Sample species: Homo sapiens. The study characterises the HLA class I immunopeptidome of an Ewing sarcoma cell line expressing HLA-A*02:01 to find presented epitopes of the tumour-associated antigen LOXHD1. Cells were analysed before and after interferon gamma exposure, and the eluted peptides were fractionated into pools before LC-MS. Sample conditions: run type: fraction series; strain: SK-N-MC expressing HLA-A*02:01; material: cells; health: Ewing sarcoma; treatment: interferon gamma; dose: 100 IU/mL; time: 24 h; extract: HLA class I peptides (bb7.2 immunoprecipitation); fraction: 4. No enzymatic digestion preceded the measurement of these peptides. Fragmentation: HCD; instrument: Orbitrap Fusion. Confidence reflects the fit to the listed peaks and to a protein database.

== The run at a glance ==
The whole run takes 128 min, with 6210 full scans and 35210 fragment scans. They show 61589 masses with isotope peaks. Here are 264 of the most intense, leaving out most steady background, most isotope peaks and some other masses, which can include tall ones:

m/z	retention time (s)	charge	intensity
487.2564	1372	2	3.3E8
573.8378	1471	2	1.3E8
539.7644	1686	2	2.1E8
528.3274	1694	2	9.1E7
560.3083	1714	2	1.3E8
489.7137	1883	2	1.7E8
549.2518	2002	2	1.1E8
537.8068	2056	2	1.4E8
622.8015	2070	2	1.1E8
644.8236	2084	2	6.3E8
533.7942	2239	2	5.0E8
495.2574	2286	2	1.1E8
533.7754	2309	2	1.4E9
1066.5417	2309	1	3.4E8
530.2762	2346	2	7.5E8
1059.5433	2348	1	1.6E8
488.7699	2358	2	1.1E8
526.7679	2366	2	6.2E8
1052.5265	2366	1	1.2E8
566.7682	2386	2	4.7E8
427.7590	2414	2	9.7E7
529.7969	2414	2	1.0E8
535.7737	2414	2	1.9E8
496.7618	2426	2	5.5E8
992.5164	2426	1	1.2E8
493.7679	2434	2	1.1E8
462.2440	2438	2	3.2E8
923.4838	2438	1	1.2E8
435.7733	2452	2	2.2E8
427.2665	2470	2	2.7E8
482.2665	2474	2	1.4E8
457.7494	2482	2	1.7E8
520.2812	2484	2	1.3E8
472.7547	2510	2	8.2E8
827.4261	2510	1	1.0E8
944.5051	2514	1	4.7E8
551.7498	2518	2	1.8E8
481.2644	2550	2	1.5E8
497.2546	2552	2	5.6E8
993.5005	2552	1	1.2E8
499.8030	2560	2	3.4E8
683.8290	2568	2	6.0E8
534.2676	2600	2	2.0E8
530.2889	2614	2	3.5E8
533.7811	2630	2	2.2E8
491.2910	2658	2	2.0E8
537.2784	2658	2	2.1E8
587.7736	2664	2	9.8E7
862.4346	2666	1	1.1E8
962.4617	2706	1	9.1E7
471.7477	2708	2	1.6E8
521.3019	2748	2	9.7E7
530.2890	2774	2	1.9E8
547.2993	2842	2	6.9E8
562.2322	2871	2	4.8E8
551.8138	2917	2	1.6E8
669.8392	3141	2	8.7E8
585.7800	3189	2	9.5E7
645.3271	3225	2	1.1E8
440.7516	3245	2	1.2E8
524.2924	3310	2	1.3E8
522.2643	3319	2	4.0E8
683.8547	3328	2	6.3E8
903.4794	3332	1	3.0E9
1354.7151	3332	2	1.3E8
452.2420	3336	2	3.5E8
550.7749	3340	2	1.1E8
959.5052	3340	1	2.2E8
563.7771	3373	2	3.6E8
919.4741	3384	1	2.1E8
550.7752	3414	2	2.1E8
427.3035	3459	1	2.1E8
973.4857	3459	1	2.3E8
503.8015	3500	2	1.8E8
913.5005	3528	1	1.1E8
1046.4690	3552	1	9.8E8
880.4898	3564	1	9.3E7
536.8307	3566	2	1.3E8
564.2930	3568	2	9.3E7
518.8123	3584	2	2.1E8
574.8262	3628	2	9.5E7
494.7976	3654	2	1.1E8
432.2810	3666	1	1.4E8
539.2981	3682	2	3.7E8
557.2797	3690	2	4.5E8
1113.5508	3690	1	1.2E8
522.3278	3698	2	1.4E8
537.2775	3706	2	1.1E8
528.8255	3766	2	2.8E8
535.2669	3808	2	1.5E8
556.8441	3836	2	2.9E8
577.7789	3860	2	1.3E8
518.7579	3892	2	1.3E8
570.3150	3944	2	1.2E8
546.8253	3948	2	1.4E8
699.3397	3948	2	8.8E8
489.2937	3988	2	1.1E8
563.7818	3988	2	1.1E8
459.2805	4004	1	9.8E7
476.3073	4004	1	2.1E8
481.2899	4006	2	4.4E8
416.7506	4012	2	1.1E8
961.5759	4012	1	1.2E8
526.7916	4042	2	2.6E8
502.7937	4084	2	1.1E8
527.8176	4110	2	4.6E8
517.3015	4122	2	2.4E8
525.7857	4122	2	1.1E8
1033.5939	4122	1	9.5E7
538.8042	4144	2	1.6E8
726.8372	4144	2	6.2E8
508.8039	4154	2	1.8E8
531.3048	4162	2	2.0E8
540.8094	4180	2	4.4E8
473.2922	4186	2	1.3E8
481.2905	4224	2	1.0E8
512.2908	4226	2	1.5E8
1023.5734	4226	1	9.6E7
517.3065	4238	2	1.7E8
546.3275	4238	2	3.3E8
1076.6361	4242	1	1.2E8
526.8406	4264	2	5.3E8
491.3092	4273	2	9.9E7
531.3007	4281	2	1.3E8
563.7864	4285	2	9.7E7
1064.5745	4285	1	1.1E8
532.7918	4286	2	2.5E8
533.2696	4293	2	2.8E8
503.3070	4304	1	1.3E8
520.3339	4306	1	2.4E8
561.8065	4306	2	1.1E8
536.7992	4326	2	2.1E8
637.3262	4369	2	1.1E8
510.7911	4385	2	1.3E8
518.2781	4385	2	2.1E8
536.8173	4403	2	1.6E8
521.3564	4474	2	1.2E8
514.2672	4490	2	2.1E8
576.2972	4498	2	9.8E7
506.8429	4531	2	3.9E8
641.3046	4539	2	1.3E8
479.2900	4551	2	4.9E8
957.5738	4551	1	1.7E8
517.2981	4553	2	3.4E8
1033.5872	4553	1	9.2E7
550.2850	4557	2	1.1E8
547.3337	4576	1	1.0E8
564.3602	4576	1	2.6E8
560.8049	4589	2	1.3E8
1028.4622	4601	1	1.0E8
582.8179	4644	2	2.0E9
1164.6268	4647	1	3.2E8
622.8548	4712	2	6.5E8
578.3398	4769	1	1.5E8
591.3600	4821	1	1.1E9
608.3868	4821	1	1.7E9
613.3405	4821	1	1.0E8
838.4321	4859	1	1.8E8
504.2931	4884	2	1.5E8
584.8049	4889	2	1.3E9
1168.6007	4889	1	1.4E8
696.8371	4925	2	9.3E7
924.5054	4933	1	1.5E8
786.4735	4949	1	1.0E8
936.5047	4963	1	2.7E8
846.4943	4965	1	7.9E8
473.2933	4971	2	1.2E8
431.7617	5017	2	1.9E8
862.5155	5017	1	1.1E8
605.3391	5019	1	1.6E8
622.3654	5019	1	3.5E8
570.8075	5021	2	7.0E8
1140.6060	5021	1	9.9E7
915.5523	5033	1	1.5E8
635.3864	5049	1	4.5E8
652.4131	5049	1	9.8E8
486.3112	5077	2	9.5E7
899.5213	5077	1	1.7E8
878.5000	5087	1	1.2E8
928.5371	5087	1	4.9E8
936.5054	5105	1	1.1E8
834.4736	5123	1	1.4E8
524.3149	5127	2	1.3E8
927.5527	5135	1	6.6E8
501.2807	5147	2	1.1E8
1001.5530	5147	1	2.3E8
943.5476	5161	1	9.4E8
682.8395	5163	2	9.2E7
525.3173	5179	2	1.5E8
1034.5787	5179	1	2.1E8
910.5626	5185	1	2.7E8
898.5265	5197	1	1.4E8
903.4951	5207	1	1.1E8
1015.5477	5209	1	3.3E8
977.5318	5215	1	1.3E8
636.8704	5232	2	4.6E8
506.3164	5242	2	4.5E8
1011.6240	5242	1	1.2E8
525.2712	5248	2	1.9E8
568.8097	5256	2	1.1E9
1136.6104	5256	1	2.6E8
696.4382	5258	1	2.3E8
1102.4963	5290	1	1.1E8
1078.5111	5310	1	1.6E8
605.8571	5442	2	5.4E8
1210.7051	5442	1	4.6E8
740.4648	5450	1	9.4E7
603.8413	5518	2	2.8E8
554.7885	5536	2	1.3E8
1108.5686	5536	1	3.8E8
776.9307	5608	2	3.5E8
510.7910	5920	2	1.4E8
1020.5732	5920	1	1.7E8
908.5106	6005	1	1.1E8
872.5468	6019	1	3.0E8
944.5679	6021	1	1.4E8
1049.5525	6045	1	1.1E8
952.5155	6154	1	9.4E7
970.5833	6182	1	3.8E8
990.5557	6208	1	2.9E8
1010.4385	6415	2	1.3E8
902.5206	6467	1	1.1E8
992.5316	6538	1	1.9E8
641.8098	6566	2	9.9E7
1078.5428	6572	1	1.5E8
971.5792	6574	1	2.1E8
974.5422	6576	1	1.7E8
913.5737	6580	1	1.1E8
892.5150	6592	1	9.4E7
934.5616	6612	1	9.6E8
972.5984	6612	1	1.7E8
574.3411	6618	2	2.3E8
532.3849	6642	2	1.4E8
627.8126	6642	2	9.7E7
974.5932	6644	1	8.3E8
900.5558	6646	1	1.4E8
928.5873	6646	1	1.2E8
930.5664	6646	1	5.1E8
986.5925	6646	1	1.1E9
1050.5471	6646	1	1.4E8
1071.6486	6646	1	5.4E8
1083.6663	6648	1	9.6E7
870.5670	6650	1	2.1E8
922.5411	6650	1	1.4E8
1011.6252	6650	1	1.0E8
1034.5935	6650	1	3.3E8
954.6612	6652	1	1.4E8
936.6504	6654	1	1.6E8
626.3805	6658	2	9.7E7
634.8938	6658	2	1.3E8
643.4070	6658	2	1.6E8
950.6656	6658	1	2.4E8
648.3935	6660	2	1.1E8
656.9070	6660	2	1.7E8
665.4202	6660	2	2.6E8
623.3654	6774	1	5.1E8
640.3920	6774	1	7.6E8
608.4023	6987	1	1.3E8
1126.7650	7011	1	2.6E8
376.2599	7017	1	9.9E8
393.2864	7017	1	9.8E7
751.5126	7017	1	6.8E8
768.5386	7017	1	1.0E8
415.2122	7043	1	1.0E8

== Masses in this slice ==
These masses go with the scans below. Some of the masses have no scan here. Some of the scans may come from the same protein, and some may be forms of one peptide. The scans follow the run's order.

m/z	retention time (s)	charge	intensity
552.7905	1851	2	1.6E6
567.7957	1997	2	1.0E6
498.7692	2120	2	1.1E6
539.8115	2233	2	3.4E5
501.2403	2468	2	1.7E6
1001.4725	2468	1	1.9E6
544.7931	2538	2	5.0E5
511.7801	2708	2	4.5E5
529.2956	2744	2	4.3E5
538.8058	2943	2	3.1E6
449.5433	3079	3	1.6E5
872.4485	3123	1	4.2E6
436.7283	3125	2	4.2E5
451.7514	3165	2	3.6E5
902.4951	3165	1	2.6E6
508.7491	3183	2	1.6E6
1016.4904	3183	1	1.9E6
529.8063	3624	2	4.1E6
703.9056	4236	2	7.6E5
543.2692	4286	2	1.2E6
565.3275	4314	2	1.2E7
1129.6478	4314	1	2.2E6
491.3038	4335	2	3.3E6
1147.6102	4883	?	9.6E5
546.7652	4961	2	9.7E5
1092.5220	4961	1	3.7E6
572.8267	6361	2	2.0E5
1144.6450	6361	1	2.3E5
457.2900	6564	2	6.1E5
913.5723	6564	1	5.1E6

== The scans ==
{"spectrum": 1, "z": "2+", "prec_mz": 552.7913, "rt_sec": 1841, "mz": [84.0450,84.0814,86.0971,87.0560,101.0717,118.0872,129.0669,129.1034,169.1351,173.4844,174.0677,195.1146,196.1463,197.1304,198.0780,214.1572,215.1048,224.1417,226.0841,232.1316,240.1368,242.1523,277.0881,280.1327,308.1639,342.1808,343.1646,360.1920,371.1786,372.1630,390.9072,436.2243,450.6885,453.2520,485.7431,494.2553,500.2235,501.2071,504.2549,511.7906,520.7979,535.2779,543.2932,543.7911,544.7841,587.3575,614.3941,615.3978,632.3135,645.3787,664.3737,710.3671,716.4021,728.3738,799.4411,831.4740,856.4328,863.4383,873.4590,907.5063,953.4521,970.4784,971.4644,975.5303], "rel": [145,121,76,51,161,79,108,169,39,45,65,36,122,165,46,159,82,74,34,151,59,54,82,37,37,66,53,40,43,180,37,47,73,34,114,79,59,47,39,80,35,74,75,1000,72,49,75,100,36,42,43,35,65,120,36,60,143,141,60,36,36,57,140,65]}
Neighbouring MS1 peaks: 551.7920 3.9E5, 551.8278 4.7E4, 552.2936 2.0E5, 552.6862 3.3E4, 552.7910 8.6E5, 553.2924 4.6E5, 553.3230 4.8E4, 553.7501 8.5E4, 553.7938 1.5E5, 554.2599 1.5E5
Fragment assignments:
y1: 118.09
y2: 232.13
y3: 360.19
y5: 587.36
y6: 716.40
y7: 863.44
b2: 242.15
b7: 873.46
b8²⁺: 494.26
y2-NH3: 215.10
y3-H2O: 342.18
y3-NH3: 343.16
y7-CH4SO: 799.44
b2-H2O: 224.14
b3-H2O: 371.18
b3-NH3: 372.16
b4-H2O: 500.22
b4-NH3: 501.21
b6-NH3: 728.37
b7-NH3: 856.43
b8-NH3: 970.48
b8-NH3²⁺: 485.74
a1: 101.07
a2: 214.16
p-CH4SO²⁺: 520.80
p-H2O²⁺: 543.79
int(M(ox)E): 277.09
int(M(ox)EKV): 504.25
immonium E-H2O: 84.05
immonium K-NH3: 84.08
immonium L/I: 86.10
immonium N: 87.06
Candidate: QLM(ox)EKVQNV (99%)

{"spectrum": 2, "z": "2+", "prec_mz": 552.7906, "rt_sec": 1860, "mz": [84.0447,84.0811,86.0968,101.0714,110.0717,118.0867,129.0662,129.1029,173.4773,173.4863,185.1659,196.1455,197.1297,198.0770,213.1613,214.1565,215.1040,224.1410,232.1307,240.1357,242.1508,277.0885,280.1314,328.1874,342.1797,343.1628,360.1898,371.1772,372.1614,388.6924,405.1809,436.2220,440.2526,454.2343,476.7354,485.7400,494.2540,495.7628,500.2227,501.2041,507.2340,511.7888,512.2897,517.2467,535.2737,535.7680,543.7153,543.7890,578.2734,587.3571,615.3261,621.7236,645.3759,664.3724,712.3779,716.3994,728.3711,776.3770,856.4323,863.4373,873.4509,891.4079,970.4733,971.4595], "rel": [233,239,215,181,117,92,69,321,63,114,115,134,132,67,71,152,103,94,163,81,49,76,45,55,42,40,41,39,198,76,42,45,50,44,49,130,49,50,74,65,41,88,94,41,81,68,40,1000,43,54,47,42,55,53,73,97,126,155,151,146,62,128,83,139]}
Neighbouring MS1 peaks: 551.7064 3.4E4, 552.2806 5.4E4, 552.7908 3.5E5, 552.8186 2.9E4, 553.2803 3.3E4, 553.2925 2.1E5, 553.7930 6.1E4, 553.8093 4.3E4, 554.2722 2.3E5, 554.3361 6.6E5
Same precursor as scan 1 and at about the same time. The peaks in common include scan 1's b7, b8²⁺, y1, y2, y3, y5, y6 and y7.
Fragment assignments:
y1: 118.09
y2: 232.13
y3: 360.19
y5: 587.36
y6: 716.40
y7: 863.44
b2: 242.15
b7: 873.45
b8²⁺: 494.25
y2-NH3: 215.10
y3-H2O: 342.18
y3-NH3: 343.16
b2-H2O: 224.14
b3-H2O: 371.18
b3-NH3: 372.16
b4-CH4SO: 454.23
b4-H2O: 500.22
b4-NH3: 501.20
b6-NH3: 728.37
b7-NH3: 856.43
b8-NH3: 970.47
b8-NH3²⁺: 485.74
a1: 101.07
a2: 214.16
p-H2O²⁺: 543.79
int(M(ox)E): 277.09
int(M(ox)EK): 405.18
immonium E-H2O: 84.04
immonium K-NH3: 84.08
immonium L/I: 86.10
Candidate: QLM(ox)EKVQNV (99%)

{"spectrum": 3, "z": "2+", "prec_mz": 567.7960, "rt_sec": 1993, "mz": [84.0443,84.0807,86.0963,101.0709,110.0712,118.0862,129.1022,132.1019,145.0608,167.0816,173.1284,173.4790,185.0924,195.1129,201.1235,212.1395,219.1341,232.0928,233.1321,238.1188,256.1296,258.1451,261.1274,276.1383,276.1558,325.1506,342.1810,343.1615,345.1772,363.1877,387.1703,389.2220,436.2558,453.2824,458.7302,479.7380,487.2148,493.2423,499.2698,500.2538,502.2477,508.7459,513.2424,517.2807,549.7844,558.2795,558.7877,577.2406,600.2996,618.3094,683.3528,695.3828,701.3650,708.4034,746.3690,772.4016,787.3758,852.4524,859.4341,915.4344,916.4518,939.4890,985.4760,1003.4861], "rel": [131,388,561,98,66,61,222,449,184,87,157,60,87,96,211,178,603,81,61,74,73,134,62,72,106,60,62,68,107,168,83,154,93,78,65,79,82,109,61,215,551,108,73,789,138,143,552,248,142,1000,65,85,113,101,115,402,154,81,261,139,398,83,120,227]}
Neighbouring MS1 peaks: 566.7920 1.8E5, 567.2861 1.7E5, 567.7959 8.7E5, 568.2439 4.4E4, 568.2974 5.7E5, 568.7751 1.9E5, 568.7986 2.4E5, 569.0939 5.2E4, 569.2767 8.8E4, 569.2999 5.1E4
Fragment assignments:
y1: 132.10
y2: 219.13
y3: 276.16
y4: 363.19
y7: 618.31
y8: 746.37
b2: 276.14
b3: 389.22
b4: 517.28
b6: 701.37
b7: 772.40
b8: 859.43
b9: 916.45
b9²⁺: 458.73
b10: 1003.49
b10²⁺: 502.25
y2-H2O: 201.12
y3-H2O: 258.15
y4-H2O: 345.18
y7-H2O: 600.30
b2-CH4SO: 212.14
b4-CH4SO: 453.28
b4-H2O: 499.27
b4-NH3: 500.25
b6-H2O: 683.35
b6-H2O²⁺: 342.18
b7-CH4SO: 708.40
b9-CH4SO: 852.45
b10-CH4SO: 939.49
b10-H2O: 985.48
b10-H2O²⁺: 493.24
p-H2O²⁺: 558.79
int(SG): 145.06
int(PS-H2O): 167.08
int(PS): 185.09
int(SGS): 232.09
int(M(ox)I-CO): 233.13
int(PSA-H2O): 238.12
int(PSA): 256.13
int(M(ox)I): 261.13
int(PSAS): 343.16
int(PSASGS): 487.21
immonium Q-NH3: 84.04
immonium K-NH3: 84.08
immonium L/I: 86.10
immonium Q: 101.07
Candidate: KM(ox)IQPSASGSL (99%)

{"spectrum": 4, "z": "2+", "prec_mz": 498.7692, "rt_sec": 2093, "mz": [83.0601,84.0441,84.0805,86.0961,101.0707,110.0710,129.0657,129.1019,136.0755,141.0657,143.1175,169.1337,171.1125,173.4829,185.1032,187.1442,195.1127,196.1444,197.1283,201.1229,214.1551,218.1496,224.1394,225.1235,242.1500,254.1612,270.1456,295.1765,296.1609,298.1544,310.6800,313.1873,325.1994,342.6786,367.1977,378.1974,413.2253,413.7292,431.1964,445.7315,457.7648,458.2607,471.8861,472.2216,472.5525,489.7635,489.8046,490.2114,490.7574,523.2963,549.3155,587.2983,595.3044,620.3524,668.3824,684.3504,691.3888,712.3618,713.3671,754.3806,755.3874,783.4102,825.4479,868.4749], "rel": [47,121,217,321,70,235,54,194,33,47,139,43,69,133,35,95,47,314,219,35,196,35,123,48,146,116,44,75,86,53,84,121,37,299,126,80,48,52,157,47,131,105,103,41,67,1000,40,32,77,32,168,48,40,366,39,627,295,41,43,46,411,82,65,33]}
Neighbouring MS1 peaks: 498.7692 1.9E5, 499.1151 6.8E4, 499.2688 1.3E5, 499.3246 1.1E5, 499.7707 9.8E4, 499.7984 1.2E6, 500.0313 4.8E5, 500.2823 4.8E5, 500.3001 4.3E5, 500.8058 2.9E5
Fragment assignments:
y4: 431.20
y5: 587.30
y6: 684.35
y6²⁺: 342.68
y7: 755.39
y7²⁺: 378.20
y8: 868.47
b2: 242.15
b3: 313.19
y3-CH4SO: 270.15
y4-CH4SO: 367.20
y5-CH4SO: 523.30
y6-CH4SO: 620.35
y6-CH4SO²⁺: 310.68
y7-CH4SO: 691.39
b2-H2O: 224.14
b2-NH3: 225.12
b3-H2O: 295.18
b3-NH3: 296.16
b5-NH3: 549.32
b8-NH3²⁺: 445.73
a1: 101.07
a2: 214.16
p-H2O²⁺: 489.76
int(PP): 195.11
int(PR): 254.16
int(APR): 325.20
int(PRPPM(ox)): 595.30
immonium Q-NH3: 84.04
immonium L/I: 86.10
Candidate: QLAPRPPM(ox)A (99%)

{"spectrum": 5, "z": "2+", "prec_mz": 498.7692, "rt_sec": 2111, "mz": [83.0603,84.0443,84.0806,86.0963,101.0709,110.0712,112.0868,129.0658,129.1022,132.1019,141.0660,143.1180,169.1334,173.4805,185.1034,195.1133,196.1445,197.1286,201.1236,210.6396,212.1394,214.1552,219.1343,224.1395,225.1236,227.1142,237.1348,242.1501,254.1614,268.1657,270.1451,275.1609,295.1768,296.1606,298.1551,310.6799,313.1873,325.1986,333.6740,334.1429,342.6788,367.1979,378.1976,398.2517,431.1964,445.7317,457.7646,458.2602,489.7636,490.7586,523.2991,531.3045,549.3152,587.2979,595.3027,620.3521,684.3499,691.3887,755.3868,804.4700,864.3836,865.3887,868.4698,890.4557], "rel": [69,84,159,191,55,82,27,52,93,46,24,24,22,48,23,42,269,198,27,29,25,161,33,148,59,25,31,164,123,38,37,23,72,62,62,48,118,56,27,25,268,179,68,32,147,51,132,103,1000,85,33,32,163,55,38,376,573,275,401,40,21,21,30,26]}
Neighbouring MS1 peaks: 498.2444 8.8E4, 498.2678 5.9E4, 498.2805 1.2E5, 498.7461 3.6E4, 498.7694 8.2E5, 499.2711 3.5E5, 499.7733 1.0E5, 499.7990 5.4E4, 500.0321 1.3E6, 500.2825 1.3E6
The same precursor as scan 4 and at about the same time. Recurring here: scan 4's b3, y4, y5, y6, y6²⁺, y7, y7²⁺ and y8.
Fragment assignments:
y3: 334.14
y4: 431.20
y5: 587.30
y6: 684.35
y6²⁺: 342.68
y7: 755.39
y7²⁺: 378.20
y8: 868.47
b2: 242.15
b3: 313.19
y3-CH4SO: 270.15
y4-CH4SO: 367.20
y5-CH4SO: 523.30
y6-CH4SO: 620.35
y6-CH4SO²⁺: 310.68
y7-CH4SO: 691.39
y8-CH4SO: 804.47
b2-H2O: 224.14
b2-NH3: 225.12
b3-H2O: 295.18
b3-NH3: 296.16
b5-NH3: 549.32
b5-NH3²⁺: 275.16
b8-NH3: 890.46
b8-NH3²⁺: 445.73
a1: 101.07
a2: 214.16
p-H2O²⁺: 489.76
int(PP): 195.11
int(PR): 254.16
int(APR): 325.20
int(PRPPM(ox)): 595.30
immonium Q-NH3: 84.04
immonium L/I: 86.10
immonium R-NH3: 112.09
Candidate: QLAPRPPM(ox)A (99%)

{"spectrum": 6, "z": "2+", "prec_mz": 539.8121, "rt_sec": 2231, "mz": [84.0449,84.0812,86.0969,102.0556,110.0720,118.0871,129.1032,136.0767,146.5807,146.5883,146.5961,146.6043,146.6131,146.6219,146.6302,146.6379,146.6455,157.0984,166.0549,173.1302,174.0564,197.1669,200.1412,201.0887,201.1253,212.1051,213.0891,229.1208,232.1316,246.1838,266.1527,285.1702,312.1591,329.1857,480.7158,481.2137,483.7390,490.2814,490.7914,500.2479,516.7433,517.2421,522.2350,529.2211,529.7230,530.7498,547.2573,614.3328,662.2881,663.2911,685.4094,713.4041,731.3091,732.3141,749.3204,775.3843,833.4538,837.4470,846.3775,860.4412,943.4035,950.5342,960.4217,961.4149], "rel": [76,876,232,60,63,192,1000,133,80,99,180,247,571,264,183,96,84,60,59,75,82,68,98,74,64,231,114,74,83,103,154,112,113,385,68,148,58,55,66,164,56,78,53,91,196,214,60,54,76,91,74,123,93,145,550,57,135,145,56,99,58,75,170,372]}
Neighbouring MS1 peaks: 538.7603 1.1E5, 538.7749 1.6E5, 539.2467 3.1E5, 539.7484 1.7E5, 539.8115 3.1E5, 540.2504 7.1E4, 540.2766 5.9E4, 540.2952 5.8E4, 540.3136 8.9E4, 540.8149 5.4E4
Fragment assignments:
y1: 118.09
y2: 246.18
y7: 837.45
y8: 950.53
b7: 833.45
y4-NH3²⁺: 232.13
immonium E-H2O: 84.04
immonium K-NH3: 84.08
immonium L/I: 86.10
immonium E: 102.06
immonium Y: 136.08
Candidate: KIVEEYAKV (90%)

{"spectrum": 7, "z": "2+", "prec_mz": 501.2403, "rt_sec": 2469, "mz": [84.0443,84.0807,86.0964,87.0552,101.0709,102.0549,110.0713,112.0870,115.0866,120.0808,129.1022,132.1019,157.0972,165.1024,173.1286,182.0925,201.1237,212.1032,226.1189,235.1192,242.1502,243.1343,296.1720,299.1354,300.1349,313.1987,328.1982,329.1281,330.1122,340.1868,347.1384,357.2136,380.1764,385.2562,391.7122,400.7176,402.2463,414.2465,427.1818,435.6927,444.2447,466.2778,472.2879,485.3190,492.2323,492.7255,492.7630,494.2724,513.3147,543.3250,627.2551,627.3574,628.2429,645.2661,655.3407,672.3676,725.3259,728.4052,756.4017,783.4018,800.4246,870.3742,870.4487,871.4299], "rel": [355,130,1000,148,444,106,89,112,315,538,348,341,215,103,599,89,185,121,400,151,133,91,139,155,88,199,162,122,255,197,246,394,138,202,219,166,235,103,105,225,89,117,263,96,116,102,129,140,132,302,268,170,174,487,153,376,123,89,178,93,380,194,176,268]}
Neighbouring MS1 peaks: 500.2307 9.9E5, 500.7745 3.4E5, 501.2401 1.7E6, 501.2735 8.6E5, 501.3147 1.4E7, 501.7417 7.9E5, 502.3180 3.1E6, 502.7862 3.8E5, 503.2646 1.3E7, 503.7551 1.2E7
Fragment assignments:
y1: 132.10
y3: 357.21
y4: 444.24
y6: 655.34
b3: 347.14
b6: 645.27
b8: 870.37
y2-H2O: 242.15
y2-NH3: 243.13
y3-NH3: 340.19
b2-H2O: 182.09
b3-H2O: 329.13
b3-NH3: 330.11
b6-H2O: 627.26
b6-NH3: 628.24
a1: 101.07
p-H2O²⁺: 492.23
p-NH3²⁺: 492.73
int(PNS): 299.14
immonium Q-NH3: 84.04
immonium L/I: 86.10
immonium N: 87.06
Candidate: QAM(ox)PNSPQL (99%)

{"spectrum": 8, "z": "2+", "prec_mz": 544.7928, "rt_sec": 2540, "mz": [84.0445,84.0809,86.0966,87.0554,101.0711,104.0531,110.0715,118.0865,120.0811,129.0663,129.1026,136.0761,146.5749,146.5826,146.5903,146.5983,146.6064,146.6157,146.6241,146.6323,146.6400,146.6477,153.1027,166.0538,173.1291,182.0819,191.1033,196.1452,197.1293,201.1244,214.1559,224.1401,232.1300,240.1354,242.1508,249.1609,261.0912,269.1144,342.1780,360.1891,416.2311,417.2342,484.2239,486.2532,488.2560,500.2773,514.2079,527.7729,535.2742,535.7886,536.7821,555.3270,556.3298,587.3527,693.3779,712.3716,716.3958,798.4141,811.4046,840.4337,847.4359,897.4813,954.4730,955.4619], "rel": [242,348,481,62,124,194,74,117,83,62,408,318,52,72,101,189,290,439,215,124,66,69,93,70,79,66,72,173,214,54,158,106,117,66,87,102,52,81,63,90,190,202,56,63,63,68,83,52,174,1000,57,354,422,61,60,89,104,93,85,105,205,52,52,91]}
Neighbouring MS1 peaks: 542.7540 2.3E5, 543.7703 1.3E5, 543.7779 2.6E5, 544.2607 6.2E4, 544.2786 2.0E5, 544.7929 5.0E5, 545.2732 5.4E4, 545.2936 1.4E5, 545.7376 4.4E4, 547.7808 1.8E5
Against scan 2, the neutral mass is about 16.00 Da lighter. Shared peaks include scan 2's b2, y1, y2, y3, y5 and y6. Moved by the same mass, divided by the ion's charge: that scan's b8²⁺ to 486.25, y7 to 847.44.
Fragment assignments:
y1: 118.09
y2: 232.13
y3: 360.19
y5: 587.35
y6: 716.40
y7: 847.44
b2: 242.15
b8²⁺: 486.25
y3-H2O: 342.18
b2-H2O: 224.14
b4-H2O: 484.22
b6-NH3: 712.37
b7-NH3: 840.43
b8-NH3: 954.47
a1: 101.07
a2: 214.16
p-H2O²⁺: 535.79
int(MEKV): 488.26
immonium E-H2O: 84.04
immonium K-NH3: 84.08
immonium L/I: 86.10
immonium N: 87.06
immonium M: 104.05
Candidate: QLMEKVQNV (99%)

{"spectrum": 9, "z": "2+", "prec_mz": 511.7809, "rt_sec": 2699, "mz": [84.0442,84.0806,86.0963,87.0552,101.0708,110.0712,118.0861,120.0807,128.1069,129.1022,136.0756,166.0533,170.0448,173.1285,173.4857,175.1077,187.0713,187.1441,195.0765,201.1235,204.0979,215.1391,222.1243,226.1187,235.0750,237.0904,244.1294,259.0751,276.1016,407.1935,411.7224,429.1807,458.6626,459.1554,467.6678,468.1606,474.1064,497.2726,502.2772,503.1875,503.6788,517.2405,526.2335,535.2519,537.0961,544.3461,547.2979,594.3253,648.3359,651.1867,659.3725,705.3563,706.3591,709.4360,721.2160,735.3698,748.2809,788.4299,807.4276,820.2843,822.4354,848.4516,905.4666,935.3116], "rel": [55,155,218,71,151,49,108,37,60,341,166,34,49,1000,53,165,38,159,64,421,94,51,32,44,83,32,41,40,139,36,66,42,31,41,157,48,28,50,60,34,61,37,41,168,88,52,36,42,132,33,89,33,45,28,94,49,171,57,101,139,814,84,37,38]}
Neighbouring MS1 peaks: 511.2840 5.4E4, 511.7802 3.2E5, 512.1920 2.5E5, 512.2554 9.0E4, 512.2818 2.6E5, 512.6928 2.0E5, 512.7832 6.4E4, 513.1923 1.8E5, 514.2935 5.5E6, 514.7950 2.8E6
Fragment assignments:
y1: 118.09
y2: 175.11
y5: 544.35
y6: 659.37
y7: 822.44
y7²⁺: 411.72
b2: 201.12
b6: 735.37
b7: 848.45
b8: 905.47
a2: 173.13
int(DK): 244.13
int(YDK): 407.19
int(YDKQ): 535.25
immonium Q-NH3: 84.04
immonium K-NH3: 84.08
immonium L/I: 86.10
immonium Q: 101.07
immonium Y: 136.08
Candidate: TVYDKQIGV (99%)

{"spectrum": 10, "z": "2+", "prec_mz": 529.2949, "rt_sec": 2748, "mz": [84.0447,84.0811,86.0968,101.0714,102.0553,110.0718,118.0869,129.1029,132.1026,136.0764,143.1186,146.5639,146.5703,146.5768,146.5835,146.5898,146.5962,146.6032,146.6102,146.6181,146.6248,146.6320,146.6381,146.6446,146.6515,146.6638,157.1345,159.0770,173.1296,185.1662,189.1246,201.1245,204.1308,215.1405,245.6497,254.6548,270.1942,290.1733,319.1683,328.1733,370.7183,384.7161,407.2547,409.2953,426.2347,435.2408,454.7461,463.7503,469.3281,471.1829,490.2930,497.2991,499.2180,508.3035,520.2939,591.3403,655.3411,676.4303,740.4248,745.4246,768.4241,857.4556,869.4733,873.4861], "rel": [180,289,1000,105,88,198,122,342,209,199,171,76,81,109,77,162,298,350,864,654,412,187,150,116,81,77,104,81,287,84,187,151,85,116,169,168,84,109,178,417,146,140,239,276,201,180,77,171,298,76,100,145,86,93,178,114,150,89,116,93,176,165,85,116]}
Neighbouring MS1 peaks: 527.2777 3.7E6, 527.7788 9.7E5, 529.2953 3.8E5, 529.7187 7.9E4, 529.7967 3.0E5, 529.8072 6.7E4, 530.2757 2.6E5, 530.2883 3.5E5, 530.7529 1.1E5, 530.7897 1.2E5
Fragment assignments:
y1: 132.10
y2: 189.12
y3: 290.17
b2: 270.19
b3: 407.25
b4: 508.30
b4²⁺: 254.65
b5: 655.34
b5²⁺: 328.17
b6: 768.42
b6²⁺: 384.72
b7: 869.47
b7²⁺: 435.24
b8²⁺: 463.75
b4-H2O: 490.29
b4-H2O²⁺: 245.65
b5-CH4SO: 591.34
b5-H2O²⁺: 319.17
b7-H2O²⁺: 426.23
b8-H2O²⁺: 454.75
a6: 740.42
p-CH4SO²⁺: 497.30
p-H2O²⁺: 520.29
immonium L/I: 86.10
immonium H: 110.07
Candidate: RLHTM(ox)LTGL (99%)

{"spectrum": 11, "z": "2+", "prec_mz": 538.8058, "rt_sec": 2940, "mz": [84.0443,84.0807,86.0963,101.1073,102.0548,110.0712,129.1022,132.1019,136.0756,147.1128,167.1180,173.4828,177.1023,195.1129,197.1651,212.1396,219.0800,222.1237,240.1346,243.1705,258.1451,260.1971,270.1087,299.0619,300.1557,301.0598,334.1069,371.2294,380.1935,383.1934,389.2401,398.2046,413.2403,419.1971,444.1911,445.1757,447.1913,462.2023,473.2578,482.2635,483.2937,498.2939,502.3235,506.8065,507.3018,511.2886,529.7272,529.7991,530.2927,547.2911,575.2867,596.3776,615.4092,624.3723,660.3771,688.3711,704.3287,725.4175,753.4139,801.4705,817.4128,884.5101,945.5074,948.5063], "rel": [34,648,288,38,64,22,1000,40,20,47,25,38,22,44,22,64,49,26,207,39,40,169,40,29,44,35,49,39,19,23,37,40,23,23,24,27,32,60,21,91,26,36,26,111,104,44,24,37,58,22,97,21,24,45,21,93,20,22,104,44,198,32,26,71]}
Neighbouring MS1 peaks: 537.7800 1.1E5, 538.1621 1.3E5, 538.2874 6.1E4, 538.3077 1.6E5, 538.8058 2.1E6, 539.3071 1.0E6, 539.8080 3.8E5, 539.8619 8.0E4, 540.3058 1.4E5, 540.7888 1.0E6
Fragment assignments:
y1: 132.10
y2: 260.20
y3: 389.24
y4: 502.32
y5: 615.41
y7: 801.47
y8: 948.51
b4: 462.20
b5: 575.29
b6: 688.37
b7: 817.41
b8: 945.51
b8²⁺: 473.26
y2-NH3: 243.17
y3-H2O: 371.23
y8-CH4SO: 884.51
b2-CH4SO: 212.14
b4-CH4SO: 398.20
b4-H2O: 444.19
b4-NH3: 445.18
b5-CH4SO: 511.29
b6-CH4SO: 624.37
b7-CH4SO: 753.41
a1: 101.11
a5: 547.29
a6: 660.38
p-CH4SO²⁺: 506.81
p-H2O²⁺: 529.80
p-NH3²⁺: 530.29
int(ADI): 300.16
int(M(ox)AD): 334.11
int(ADIL): 413.24
int(M(ox)ADI): 447.19
immonium E-H2O: 84.04
immonium K-NH3: 84.08
immonium L/I: 86.10
immonium E: 102.05
Candidate: KM(ox)ADILEKI (99%)

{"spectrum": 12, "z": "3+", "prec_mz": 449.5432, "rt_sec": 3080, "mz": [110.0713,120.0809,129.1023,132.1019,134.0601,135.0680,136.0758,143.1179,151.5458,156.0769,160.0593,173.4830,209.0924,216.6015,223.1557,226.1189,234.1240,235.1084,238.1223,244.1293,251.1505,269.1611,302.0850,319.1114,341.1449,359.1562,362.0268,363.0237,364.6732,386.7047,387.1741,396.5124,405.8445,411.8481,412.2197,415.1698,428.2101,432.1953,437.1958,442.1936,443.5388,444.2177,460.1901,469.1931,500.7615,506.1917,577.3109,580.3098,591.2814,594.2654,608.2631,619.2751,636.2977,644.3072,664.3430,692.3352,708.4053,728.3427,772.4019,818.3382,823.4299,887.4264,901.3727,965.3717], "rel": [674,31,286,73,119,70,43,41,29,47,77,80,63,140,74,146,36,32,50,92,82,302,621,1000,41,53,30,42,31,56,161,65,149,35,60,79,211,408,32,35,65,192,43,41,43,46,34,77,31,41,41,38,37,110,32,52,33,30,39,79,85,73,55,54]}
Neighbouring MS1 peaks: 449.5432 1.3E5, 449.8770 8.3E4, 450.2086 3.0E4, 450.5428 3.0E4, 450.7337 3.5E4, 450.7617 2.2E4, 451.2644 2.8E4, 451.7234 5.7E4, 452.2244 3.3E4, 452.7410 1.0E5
Fragment assignments: no ion series assigned
Candidate: no reliable match

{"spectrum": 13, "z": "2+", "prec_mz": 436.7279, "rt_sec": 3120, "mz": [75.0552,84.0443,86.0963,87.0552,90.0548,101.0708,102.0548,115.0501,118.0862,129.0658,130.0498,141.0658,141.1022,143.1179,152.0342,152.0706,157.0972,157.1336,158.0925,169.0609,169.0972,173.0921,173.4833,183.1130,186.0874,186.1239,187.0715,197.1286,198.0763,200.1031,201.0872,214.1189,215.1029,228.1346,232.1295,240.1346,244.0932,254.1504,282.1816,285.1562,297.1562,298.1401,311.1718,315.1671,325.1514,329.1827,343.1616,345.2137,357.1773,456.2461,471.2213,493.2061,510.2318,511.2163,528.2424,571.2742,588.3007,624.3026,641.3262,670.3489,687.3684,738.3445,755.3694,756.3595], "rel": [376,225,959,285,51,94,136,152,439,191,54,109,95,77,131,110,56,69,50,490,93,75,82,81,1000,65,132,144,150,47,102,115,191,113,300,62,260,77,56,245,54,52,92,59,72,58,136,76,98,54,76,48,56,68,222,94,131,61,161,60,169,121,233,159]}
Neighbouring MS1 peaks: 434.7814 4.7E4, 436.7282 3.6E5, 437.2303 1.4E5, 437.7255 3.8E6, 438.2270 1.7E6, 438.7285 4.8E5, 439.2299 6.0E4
Fragment assignments:
y1: 118.09
y2: 232.13
y3: 345.21
y6: 588.30
y7: 687.37
b2: 186.09
b3: 285.16
b6: 528.24
b7: 641.33
b8: 755.37
y2-H2O: 214.12
y2-NH3: 215.10
y4-H2O: 456.25
y6-NH3: 571.27
b2-NH3: 169.06
b4-NH3: 325.15
b6-H2O: 510.23
b6-NH3: 511.22
b7-NH3: 624.30
b8-NH3: 738.34
a2: 158.09
int(GG): 115.05
int(VG): 157.10
int(GE): 187.07
int(QV): 228.13
int(GGE): 244.09
int(VGGE): 343.16
int(EIN): 357.18
immonium E-H2O: 84.04
immonium L/I: 86.10
immonium N: 87.06
immonium Q: 101.07
immonium E: 102.05
Candidate: GQVGGEINV (98%)

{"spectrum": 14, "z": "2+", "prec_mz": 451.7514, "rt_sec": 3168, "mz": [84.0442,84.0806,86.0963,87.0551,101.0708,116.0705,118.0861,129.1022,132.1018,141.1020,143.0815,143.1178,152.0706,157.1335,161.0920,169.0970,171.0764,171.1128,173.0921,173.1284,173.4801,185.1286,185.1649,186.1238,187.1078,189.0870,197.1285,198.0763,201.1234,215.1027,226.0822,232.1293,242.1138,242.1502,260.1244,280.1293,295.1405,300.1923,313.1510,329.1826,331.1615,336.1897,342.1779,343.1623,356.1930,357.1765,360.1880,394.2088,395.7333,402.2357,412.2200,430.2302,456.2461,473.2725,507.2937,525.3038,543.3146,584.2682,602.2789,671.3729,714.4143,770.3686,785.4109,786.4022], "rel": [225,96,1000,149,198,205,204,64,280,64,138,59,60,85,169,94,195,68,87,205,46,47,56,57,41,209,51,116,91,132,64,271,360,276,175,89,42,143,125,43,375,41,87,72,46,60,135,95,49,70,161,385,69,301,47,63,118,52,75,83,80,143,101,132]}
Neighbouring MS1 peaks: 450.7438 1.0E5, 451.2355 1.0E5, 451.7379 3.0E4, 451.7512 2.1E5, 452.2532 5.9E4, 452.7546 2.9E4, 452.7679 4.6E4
Fragment assignments:
y1: 118.09
y2: 232.13
y3: 360.19
y4: 473.27
y7: 714.41
b2: 189.09
b3: 260.12
b4: 331.16
b5: 430.23
b6: 543.31
b7: 671.37
b8: 785.41
y2-NH3: 215.10
y3-H2O: 342.18
y3-NH3: 343.16
y4-NH3: 456.25
b2-H2O: 171.08
b3-H2O: 242.11
b4-H2O: 313.15
b5-H2O: 412.22
b6-H2O: 525.30
a2: 161.09
a5: 402.24
int(AA): 143.08
int(AV-CO): 143.12
int(AV): 171.11
int(TA): 173.09
int(IQ): 242.15
int(IQN): 356.19
immonium Q-NH3: 84.04
immonium L/I: 86.10
immonium N: 87.06
immonium Q: 101.07
Candidate: STAAVIQNV (99%)

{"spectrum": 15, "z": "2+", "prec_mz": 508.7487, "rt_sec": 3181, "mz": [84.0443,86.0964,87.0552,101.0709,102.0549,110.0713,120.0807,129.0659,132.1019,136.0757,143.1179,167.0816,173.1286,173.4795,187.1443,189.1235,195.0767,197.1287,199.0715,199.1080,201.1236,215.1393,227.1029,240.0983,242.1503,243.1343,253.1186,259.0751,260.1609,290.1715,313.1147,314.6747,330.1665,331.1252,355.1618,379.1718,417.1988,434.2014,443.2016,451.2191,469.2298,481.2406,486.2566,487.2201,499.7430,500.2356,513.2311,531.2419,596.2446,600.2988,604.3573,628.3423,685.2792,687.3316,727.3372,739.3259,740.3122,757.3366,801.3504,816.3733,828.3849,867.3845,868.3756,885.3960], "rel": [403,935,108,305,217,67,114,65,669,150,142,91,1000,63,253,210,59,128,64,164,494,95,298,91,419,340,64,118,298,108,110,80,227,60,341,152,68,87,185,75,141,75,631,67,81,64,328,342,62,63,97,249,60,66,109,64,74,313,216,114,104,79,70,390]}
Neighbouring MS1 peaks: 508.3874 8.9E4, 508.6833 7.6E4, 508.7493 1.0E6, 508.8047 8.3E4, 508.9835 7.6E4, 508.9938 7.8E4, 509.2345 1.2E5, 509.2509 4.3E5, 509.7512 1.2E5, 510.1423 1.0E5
Fragment assignments:
y1: 132.10
y2: 260.16
y4: 486.26
y5: 600.30
y6: 687.33
y7: 816.37
b2: 201.12
b3: 330.17
b4: 417.20
b5: 531.24
b7: 757.34
b8: 885.40
y2-H2O: 242.15
y2-NH3: 243.13
y4-NH3: 469.23
b5-H2O: 513.23
b7-H2O: 739.33
b7-NH3: 740.31
b8-H2O: 867.38
b8-NH3: 868.38
a2: 173.13
p-H2O²⁺: 499.74
p-NH3²⁺: 500.24
int(PE-CO): 199.11
int(PE): 227.10
int(ESN-H2O): 313.11
int(ESN): 331.13
int(PEQ): 355.16
immonium E-H2O: 84.04
immonium L/I: 86.10
immonium N: 87.06
immonium Q: 101.07
immonium E: 102.05
Candidate: SLESNPEQL (99%)

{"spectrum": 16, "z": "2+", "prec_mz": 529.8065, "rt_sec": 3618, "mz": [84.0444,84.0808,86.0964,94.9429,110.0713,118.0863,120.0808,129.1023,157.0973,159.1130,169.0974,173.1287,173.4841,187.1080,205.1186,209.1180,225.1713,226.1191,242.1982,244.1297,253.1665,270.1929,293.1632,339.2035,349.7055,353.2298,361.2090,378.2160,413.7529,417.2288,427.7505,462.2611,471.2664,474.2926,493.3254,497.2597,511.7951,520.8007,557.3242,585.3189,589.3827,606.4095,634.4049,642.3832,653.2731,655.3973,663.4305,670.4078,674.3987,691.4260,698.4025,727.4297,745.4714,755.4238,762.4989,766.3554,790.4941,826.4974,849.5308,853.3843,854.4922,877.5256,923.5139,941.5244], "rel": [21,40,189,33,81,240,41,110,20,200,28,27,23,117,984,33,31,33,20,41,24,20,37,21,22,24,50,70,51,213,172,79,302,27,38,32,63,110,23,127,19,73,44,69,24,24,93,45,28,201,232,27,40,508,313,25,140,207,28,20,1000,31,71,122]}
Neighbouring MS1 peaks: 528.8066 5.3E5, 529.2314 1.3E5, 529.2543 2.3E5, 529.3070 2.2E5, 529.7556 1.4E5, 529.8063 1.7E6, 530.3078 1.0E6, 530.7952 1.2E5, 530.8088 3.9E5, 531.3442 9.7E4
Fragment assignments:
y1: 118.09
y2: 205.12
y4: 361.21
y5: 474.29
y7: 642.38
b2: 270.19
b3: 417.23
b5: 585.32
b5²⁺: 293.16
b6: 698.40
b6²⁺: 349.71
b7: 755.42
b7²⁺: 378.22
b8: 854.49
b8²⁺: 427.75
b9: 941.52
b9²⁺: 471.27
y2-H2O: 187.11
b2-NH3: 253.17
b3-CH4SO: 353.23
b4-NH3: 497.26
b6-CH4SO: 634.40
b7-CH4SO: 691.43
b8-CH4SO: 790.49
b9-CH4SO: 877.53
b9-H2O: 923.51
b9-H2O²⁺: 462.26
a2: 242.20
a5: 557.32
a6: 670.41
a7: 727.43
a8: 826.50
p-H2O²⁺: 520.80
int(GV-CO): 129.10
int(GV): 157.10
int(PA): 169.10
int(GVS-H2O): 226.12
int(GVS): 244.13
int(PALG): 339.20
immonium L/I: 86.10
Candidate: RLM(ox)PALGVSV (99%)

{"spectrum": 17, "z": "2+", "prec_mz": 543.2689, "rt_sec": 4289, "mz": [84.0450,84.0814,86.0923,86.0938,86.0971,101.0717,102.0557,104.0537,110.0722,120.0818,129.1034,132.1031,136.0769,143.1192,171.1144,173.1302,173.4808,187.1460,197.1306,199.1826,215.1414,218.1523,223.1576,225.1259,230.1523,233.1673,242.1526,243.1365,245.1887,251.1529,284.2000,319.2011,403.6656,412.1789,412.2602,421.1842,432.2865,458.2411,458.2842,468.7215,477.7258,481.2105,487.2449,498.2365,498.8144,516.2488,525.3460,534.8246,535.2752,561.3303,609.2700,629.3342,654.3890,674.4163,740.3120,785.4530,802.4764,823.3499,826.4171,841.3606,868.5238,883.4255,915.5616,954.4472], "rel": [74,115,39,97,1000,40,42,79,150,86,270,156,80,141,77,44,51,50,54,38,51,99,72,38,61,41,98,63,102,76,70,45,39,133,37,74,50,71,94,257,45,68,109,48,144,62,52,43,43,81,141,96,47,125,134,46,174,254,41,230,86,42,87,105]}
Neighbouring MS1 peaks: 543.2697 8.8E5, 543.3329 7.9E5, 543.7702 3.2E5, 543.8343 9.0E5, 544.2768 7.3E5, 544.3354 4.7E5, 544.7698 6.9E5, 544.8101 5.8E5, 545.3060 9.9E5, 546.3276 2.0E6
Fragment assignments:
y1: 132.10
y2: 245.19
b2: 251.15
b4: 481.21
b5: 609.27
b6: 740.31
b7: 841.36
b7²⁺: 421.18
b8: 954.45
b8²⁺: 477.73
b7-H2O: 823.35
b7-H2O²⁺: 412.18
b8-H2O²⁺: 468.72
a2: 223.16
int(TL-CO): 187.15
int(TL-H2O): 197.13
int(TL): 215.14
immonium Q-NH3: 84.05
immonium L/I: 86.10
immonium Q: 101.07
immonium M: 104.05
immonium H: 110.07
Candidate: HLDDQMTLL (99%)
Further peaks fit a co-eluting peptide: GLIQIELTKA/2 at m/z 543.33, with b2 171.11, y2 218.15, b3 284.20, y3 319.20, b4 412.26, y4 432.29, b5 525.35, y5 561.33, b6 654.39, y6 674.42, y7 802.48, b8 868.52, y8 915.56

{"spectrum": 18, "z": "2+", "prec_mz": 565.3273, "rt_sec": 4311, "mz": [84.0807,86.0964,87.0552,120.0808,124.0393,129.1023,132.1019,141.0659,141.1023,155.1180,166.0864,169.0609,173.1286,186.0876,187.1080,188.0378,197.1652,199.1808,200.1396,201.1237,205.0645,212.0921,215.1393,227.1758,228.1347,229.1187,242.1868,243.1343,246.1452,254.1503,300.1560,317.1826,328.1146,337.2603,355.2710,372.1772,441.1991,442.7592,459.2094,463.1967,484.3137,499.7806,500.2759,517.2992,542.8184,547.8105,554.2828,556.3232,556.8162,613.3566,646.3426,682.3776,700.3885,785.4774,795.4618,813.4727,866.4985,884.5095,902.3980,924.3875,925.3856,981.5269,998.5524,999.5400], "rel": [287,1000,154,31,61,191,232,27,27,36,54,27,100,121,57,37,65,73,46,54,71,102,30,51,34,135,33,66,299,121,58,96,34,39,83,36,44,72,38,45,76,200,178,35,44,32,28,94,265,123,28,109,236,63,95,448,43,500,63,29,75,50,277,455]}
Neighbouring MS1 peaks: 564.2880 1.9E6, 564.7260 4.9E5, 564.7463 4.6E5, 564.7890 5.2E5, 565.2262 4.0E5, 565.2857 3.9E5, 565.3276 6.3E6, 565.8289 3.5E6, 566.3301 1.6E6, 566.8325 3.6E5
Fragment assignments:
y1: 132.10
y2: 246.15
y3: 317.18
y5: 517.30
y6: 646.34
b2: 242.19
b3: 355.27
b4: 484.31
b5: 613.36
b6: 700.39
b7: 813.47
b8: 884.51
b8²⁺: 442.76
b9: 998.55
b9²⁺: 499.78
y2-H2O: 228.13
y2-NH3: 229.12
y3-NH3: 300.16
y5-NH3: 500.28
b3-H2O: 337.26
b6-H2O: 682.38
b7-H2O: 795.46
b8-H2O: 866.50
b9-NH3: 981.53
a7: 785.48
p-H2O²⁺: 556.32
p-NH3²⁺: 556.82
int(SI-CO): 173.13
int(AN): 186.09
int(LL-CO): 199.18
int(SI): 201.12
int(LE-CO): 215.14
int(LL): 227.18
int(LE): 243.13
int(LEE): 372.18
int(LEES): 459.21
immonium K-NH3: 84.08
immonium L/I: 86.10
immonium N: 87.06
Candidate: KLLEESIANL (99%)

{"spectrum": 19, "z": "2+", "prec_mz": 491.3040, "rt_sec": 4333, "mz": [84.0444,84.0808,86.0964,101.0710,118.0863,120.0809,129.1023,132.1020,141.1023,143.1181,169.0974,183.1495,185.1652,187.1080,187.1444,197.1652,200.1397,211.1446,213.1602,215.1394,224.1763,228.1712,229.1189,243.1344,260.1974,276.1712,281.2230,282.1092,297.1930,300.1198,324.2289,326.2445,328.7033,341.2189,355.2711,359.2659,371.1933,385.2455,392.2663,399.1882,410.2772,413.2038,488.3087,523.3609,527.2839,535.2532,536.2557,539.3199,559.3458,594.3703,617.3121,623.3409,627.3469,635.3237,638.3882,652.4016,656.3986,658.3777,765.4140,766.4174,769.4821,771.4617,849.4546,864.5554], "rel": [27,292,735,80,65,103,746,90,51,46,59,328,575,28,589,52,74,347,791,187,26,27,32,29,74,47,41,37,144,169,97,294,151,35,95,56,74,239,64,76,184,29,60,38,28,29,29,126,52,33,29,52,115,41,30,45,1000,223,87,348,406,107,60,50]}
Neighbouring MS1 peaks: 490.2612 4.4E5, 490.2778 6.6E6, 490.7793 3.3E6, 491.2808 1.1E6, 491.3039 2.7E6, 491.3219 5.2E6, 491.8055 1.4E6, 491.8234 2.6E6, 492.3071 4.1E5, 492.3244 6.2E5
Fragment assignments:
y1: 132.10
y2: 260.20
y3: 359.27
y6: 658.38
y7: 771.46
b2: 211.14
b3: 324.23
b6: 623.34
a2: 183.15
int(PSD-H2O): 282.11
int(PSD): 300.12
int(PSDV): 399.19
int(LPSD): 413.20
int(PSDVK): 527.28
immonium K-NH3: 84.08
immonium L/I: 86.10
Candidate: PLLPSDVKL (99%)
Further peaks fit a co-eluting peptide: VLLPAKLEV/2 at m/z 491.32, with y1 118.09, b2 213.16, b3 326.24, y4 488.31, y5 559.35, y6 656.40, y7 769.48, b8 864.56

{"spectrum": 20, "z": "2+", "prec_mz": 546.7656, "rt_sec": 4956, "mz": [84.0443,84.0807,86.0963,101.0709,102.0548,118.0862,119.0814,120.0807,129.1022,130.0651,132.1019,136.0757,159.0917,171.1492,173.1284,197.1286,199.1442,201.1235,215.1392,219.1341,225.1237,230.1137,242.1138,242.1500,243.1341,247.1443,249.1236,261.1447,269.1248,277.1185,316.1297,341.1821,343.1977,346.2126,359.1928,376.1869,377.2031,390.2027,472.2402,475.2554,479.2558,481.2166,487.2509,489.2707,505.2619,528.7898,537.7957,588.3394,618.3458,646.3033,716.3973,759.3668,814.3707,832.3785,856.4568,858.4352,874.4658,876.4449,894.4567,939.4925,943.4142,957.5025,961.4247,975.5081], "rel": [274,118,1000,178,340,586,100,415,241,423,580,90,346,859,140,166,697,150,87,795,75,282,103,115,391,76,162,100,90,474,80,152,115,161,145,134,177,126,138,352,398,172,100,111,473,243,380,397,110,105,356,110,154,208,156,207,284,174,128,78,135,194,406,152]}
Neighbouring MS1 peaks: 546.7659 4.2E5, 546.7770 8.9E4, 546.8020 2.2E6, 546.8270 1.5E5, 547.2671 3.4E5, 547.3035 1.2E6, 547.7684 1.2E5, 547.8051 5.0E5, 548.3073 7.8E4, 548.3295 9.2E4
Fragment assignments:
y1: 132.10
y2: 261.14
b2: 230.11
b3: 343.20
b4: 472.24
b6: 646.30
b7: 832.38
b8: 961.42
y2-H2O: 243.13
b7-H2O: 814.37
b8-H2O: 943.41
immonium E-H2O: 84.04
immonium L/I: 86.10
immonium Q: 101.07
immonium E: 102.05
immonium W: 159.09
Candidate: TQLESSWEL (99%)
Further peaks fit a co-eluting peptide: VVFEIQGTTV/2 at m/z 546.80, with y1 118.09, b2 199.14, y2 219.13, b3 346.21, y4 377.20, b4 475.26, y5 505.26, b5 588.34, y6 618.35, b6 716.40, b8 874.47, y8 894.46, b9 975.51

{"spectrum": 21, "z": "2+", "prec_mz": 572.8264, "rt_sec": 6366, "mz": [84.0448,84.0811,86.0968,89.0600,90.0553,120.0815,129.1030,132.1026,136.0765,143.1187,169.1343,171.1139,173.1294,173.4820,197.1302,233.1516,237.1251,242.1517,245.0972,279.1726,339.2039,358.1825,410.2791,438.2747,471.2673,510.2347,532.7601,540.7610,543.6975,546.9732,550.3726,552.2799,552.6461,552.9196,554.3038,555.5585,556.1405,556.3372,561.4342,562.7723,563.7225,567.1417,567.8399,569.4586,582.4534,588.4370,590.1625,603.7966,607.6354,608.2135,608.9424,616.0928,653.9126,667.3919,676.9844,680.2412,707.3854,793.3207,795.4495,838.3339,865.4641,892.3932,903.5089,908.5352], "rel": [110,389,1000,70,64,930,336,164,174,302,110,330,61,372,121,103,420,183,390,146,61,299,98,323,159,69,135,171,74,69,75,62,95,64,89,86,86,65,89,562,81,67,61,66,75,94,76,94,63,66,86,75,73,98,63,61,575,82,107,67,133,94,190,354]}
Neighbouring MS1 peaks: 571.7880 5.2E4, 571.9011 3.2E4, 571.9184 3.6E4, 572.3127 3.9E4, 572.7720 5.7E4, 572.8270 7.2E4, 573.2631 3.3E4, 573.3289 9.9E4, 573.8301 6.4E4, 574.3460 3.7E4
Fragment assignments:
y1: 90.06
y2: 237.13
y6: 707.39
y8: 903.51
b2: 171.11
b3: 242.15
b4: 339.20
b5: 438.27
b8: 795.45
b9: 908.54
a2: 143.12
a5: 410.28
int(PV-CO): 169.13
int(PV): 197.13
int(PM(ox)): 245.10
int(PM(ox)I): 358.18
int(PM(ox)II): 471.27
int(PVPM(ox)I): 554.30
int(PVPM(ox)II): 667.39
immonium L/I: 86.10
immonium F: 120.08
Candidate: GLAPVPM(ox)IIFA (99%)

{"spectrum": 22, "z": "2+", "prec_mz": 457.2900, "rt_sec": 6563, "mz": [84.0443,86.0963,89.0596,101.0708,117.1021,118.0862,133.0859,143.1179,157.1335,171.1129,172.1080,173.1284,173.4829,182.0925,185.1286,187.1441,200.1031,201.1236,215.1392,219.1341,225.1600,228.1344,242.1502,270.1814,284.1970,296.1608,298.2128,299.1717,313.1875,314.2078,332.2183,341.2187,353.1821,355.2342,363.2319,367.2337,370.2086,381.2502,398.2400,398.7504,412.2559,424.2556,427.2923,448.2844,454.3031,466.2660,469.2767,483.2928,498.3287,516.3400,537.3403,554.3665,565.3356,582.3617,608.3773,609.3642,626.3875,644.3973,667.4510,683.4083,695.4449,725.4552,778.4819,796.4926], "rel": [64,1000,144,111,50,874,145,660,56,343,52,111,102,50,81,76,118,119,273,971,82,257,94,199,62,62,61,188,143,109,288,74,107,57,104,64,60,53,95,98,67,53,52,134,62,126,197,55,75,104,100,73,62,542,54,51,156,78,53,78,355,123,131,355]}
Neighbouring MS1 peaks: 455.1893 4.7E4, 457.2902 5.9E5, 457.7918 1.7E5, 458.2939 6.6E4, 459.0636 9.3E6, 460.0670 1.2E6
Fragment assignments:
y1: 118.09
y2: 219.13
y3: 332.22
y5: 516.34
y6: 644.40
b2: 171.11
b3: 270.18
b4: 398.24
b5: 469.28
b6: 582.36
b7: 695.44
b8: 796.49
y2-H2O: 201.12
y3-H2O: 314.21
y4-H2O: 427.29
y5-H2O: 498.33
y6-H2O: 626.39
y7-H2O: 725.46
b6-NH3: 565.34
b8-H2O: 778.48
a2: 143.12
a6: 554.37
a7: 667.45
p-H2O²⁺: 448.28
int(AL-CO): 157.13
int(QA-CO): 172.11
int(AL): 185.13
int(LT-CO): 187.14
int(QA): 200.10
int(LT): 215.14
int(VQ): 228.13
int(ALL): 298.21
int(VQA): 299.17
int(QAL): 313.19
int(LVQ): 341.22
int(LVQA): 412.26
immonium Q-NH3: 84.04
immonium L/I: 86.10
immonium Q: 101.07
Candidate: GLVQALLTV (99%)

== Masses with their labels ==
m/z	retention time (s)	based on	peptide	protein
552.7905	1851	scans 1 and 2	QLM(ox)EKVQNV	OLFM2
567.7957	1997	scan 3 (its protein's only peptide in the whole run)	KM(ox)IQPSASGSL	GMNN (rests on one peptide)
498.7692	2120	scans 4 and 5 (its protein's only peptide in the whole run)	QLAPRPPM(ox)A	MAGED4 (rests on one peptide)
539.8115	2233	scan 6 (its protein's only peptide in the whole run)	KIVEEYAKV	SLU7 (rests on one peptide)
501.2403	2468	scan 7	QAM(ox)PNSPQL	ZNF609
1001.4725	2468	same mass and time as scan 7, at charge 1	QAM(ox)PNSPQL	ZNF609
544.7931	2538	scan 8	QLMEKVQNV	OLFM2
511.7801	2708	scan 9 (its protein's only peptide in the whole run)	TVYDKQIGV	WWC3 (rests on one peptide)
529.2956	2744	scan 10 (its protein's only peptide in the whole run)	RLHTM(ox)LTGL	RBL2 (rests on one peptide)
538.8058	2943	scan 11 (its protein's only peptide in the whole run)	KM(ox)ADILEKI	GRAMD4 (rests on one peptide)
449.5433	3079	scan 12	unknown	-
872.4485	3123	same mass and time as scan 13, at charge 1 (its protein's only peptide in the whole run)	GQVGGEINV	KRT17 (or a close relative), a contaminant (rests on one peptide)
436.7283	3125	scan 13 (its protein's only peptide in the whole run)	GQVGGEINV	KRT17 (or a close relative), a contaminant (rests on one peptide)
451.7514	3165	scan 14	STAAVIQNV	NFRKB
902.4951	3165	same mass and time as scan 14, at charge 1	STAAVIQNV	NFRKB
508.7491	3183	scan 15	SLESNPEQL	MOV10
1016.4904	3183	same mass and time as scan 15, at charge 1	SLESNPEQL	MOV10
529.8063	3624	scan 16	RLM(ox)PALGVSV	NFRKB
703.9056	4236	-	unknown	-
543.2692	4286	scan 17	HLDDQMTLL	NR3C1
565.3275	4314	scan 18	KLLEESIANL	NR3C1
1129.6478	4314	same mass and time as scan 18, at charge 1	KLLEESIANL	NR3C1
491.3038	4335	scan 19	PLLPSDVKL	MOV10
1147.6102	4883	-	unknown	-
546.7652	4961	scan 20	TQLESSWEL	HECTD1
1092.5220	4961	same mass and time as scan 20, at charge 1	TQLESSWEL	HECTD1
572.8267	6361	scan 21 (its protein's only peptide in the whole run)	GLAPVPM(ox)IIFA	UROD (rests on one peptide)
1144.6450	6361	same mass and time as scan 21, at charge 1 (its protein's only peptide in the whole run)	GLAPVPM(ox)IIFA	UROD (rests on one peptide)
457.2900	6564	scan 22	GLVQALLTV	HECTD1
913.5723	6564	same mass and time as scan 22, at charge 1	GLVQALLTV	HECTD1

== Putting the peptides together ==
- Scans 14 and 16: 2 peptides of Nuclear factor related to kappa-B-binding protein (NFRKB, Q6P4R8). These scans cover residues 905-913 and 1059-1068 of its 1299 residues.
- Scans 15 and 19: 2 peptides of Helicase MOV-10 (MOV10, Q9HCE1). These scans cover residues 482-490 and 496-504 of its 1003 residues.
- Scans 17 and 18: 2 peptides of Glucocorticoid receptor (NR3C1, P04150). These scans cover residues 120-129 and 588-596 of its 777 residues.
- Scans 20 and 22: 2 peptides of E3 ubiquitin-protein ligase HECTD1 (HECTD1, Q9ULT8). These scans cover residues 864-872 and 915-923 of its 2610 residues.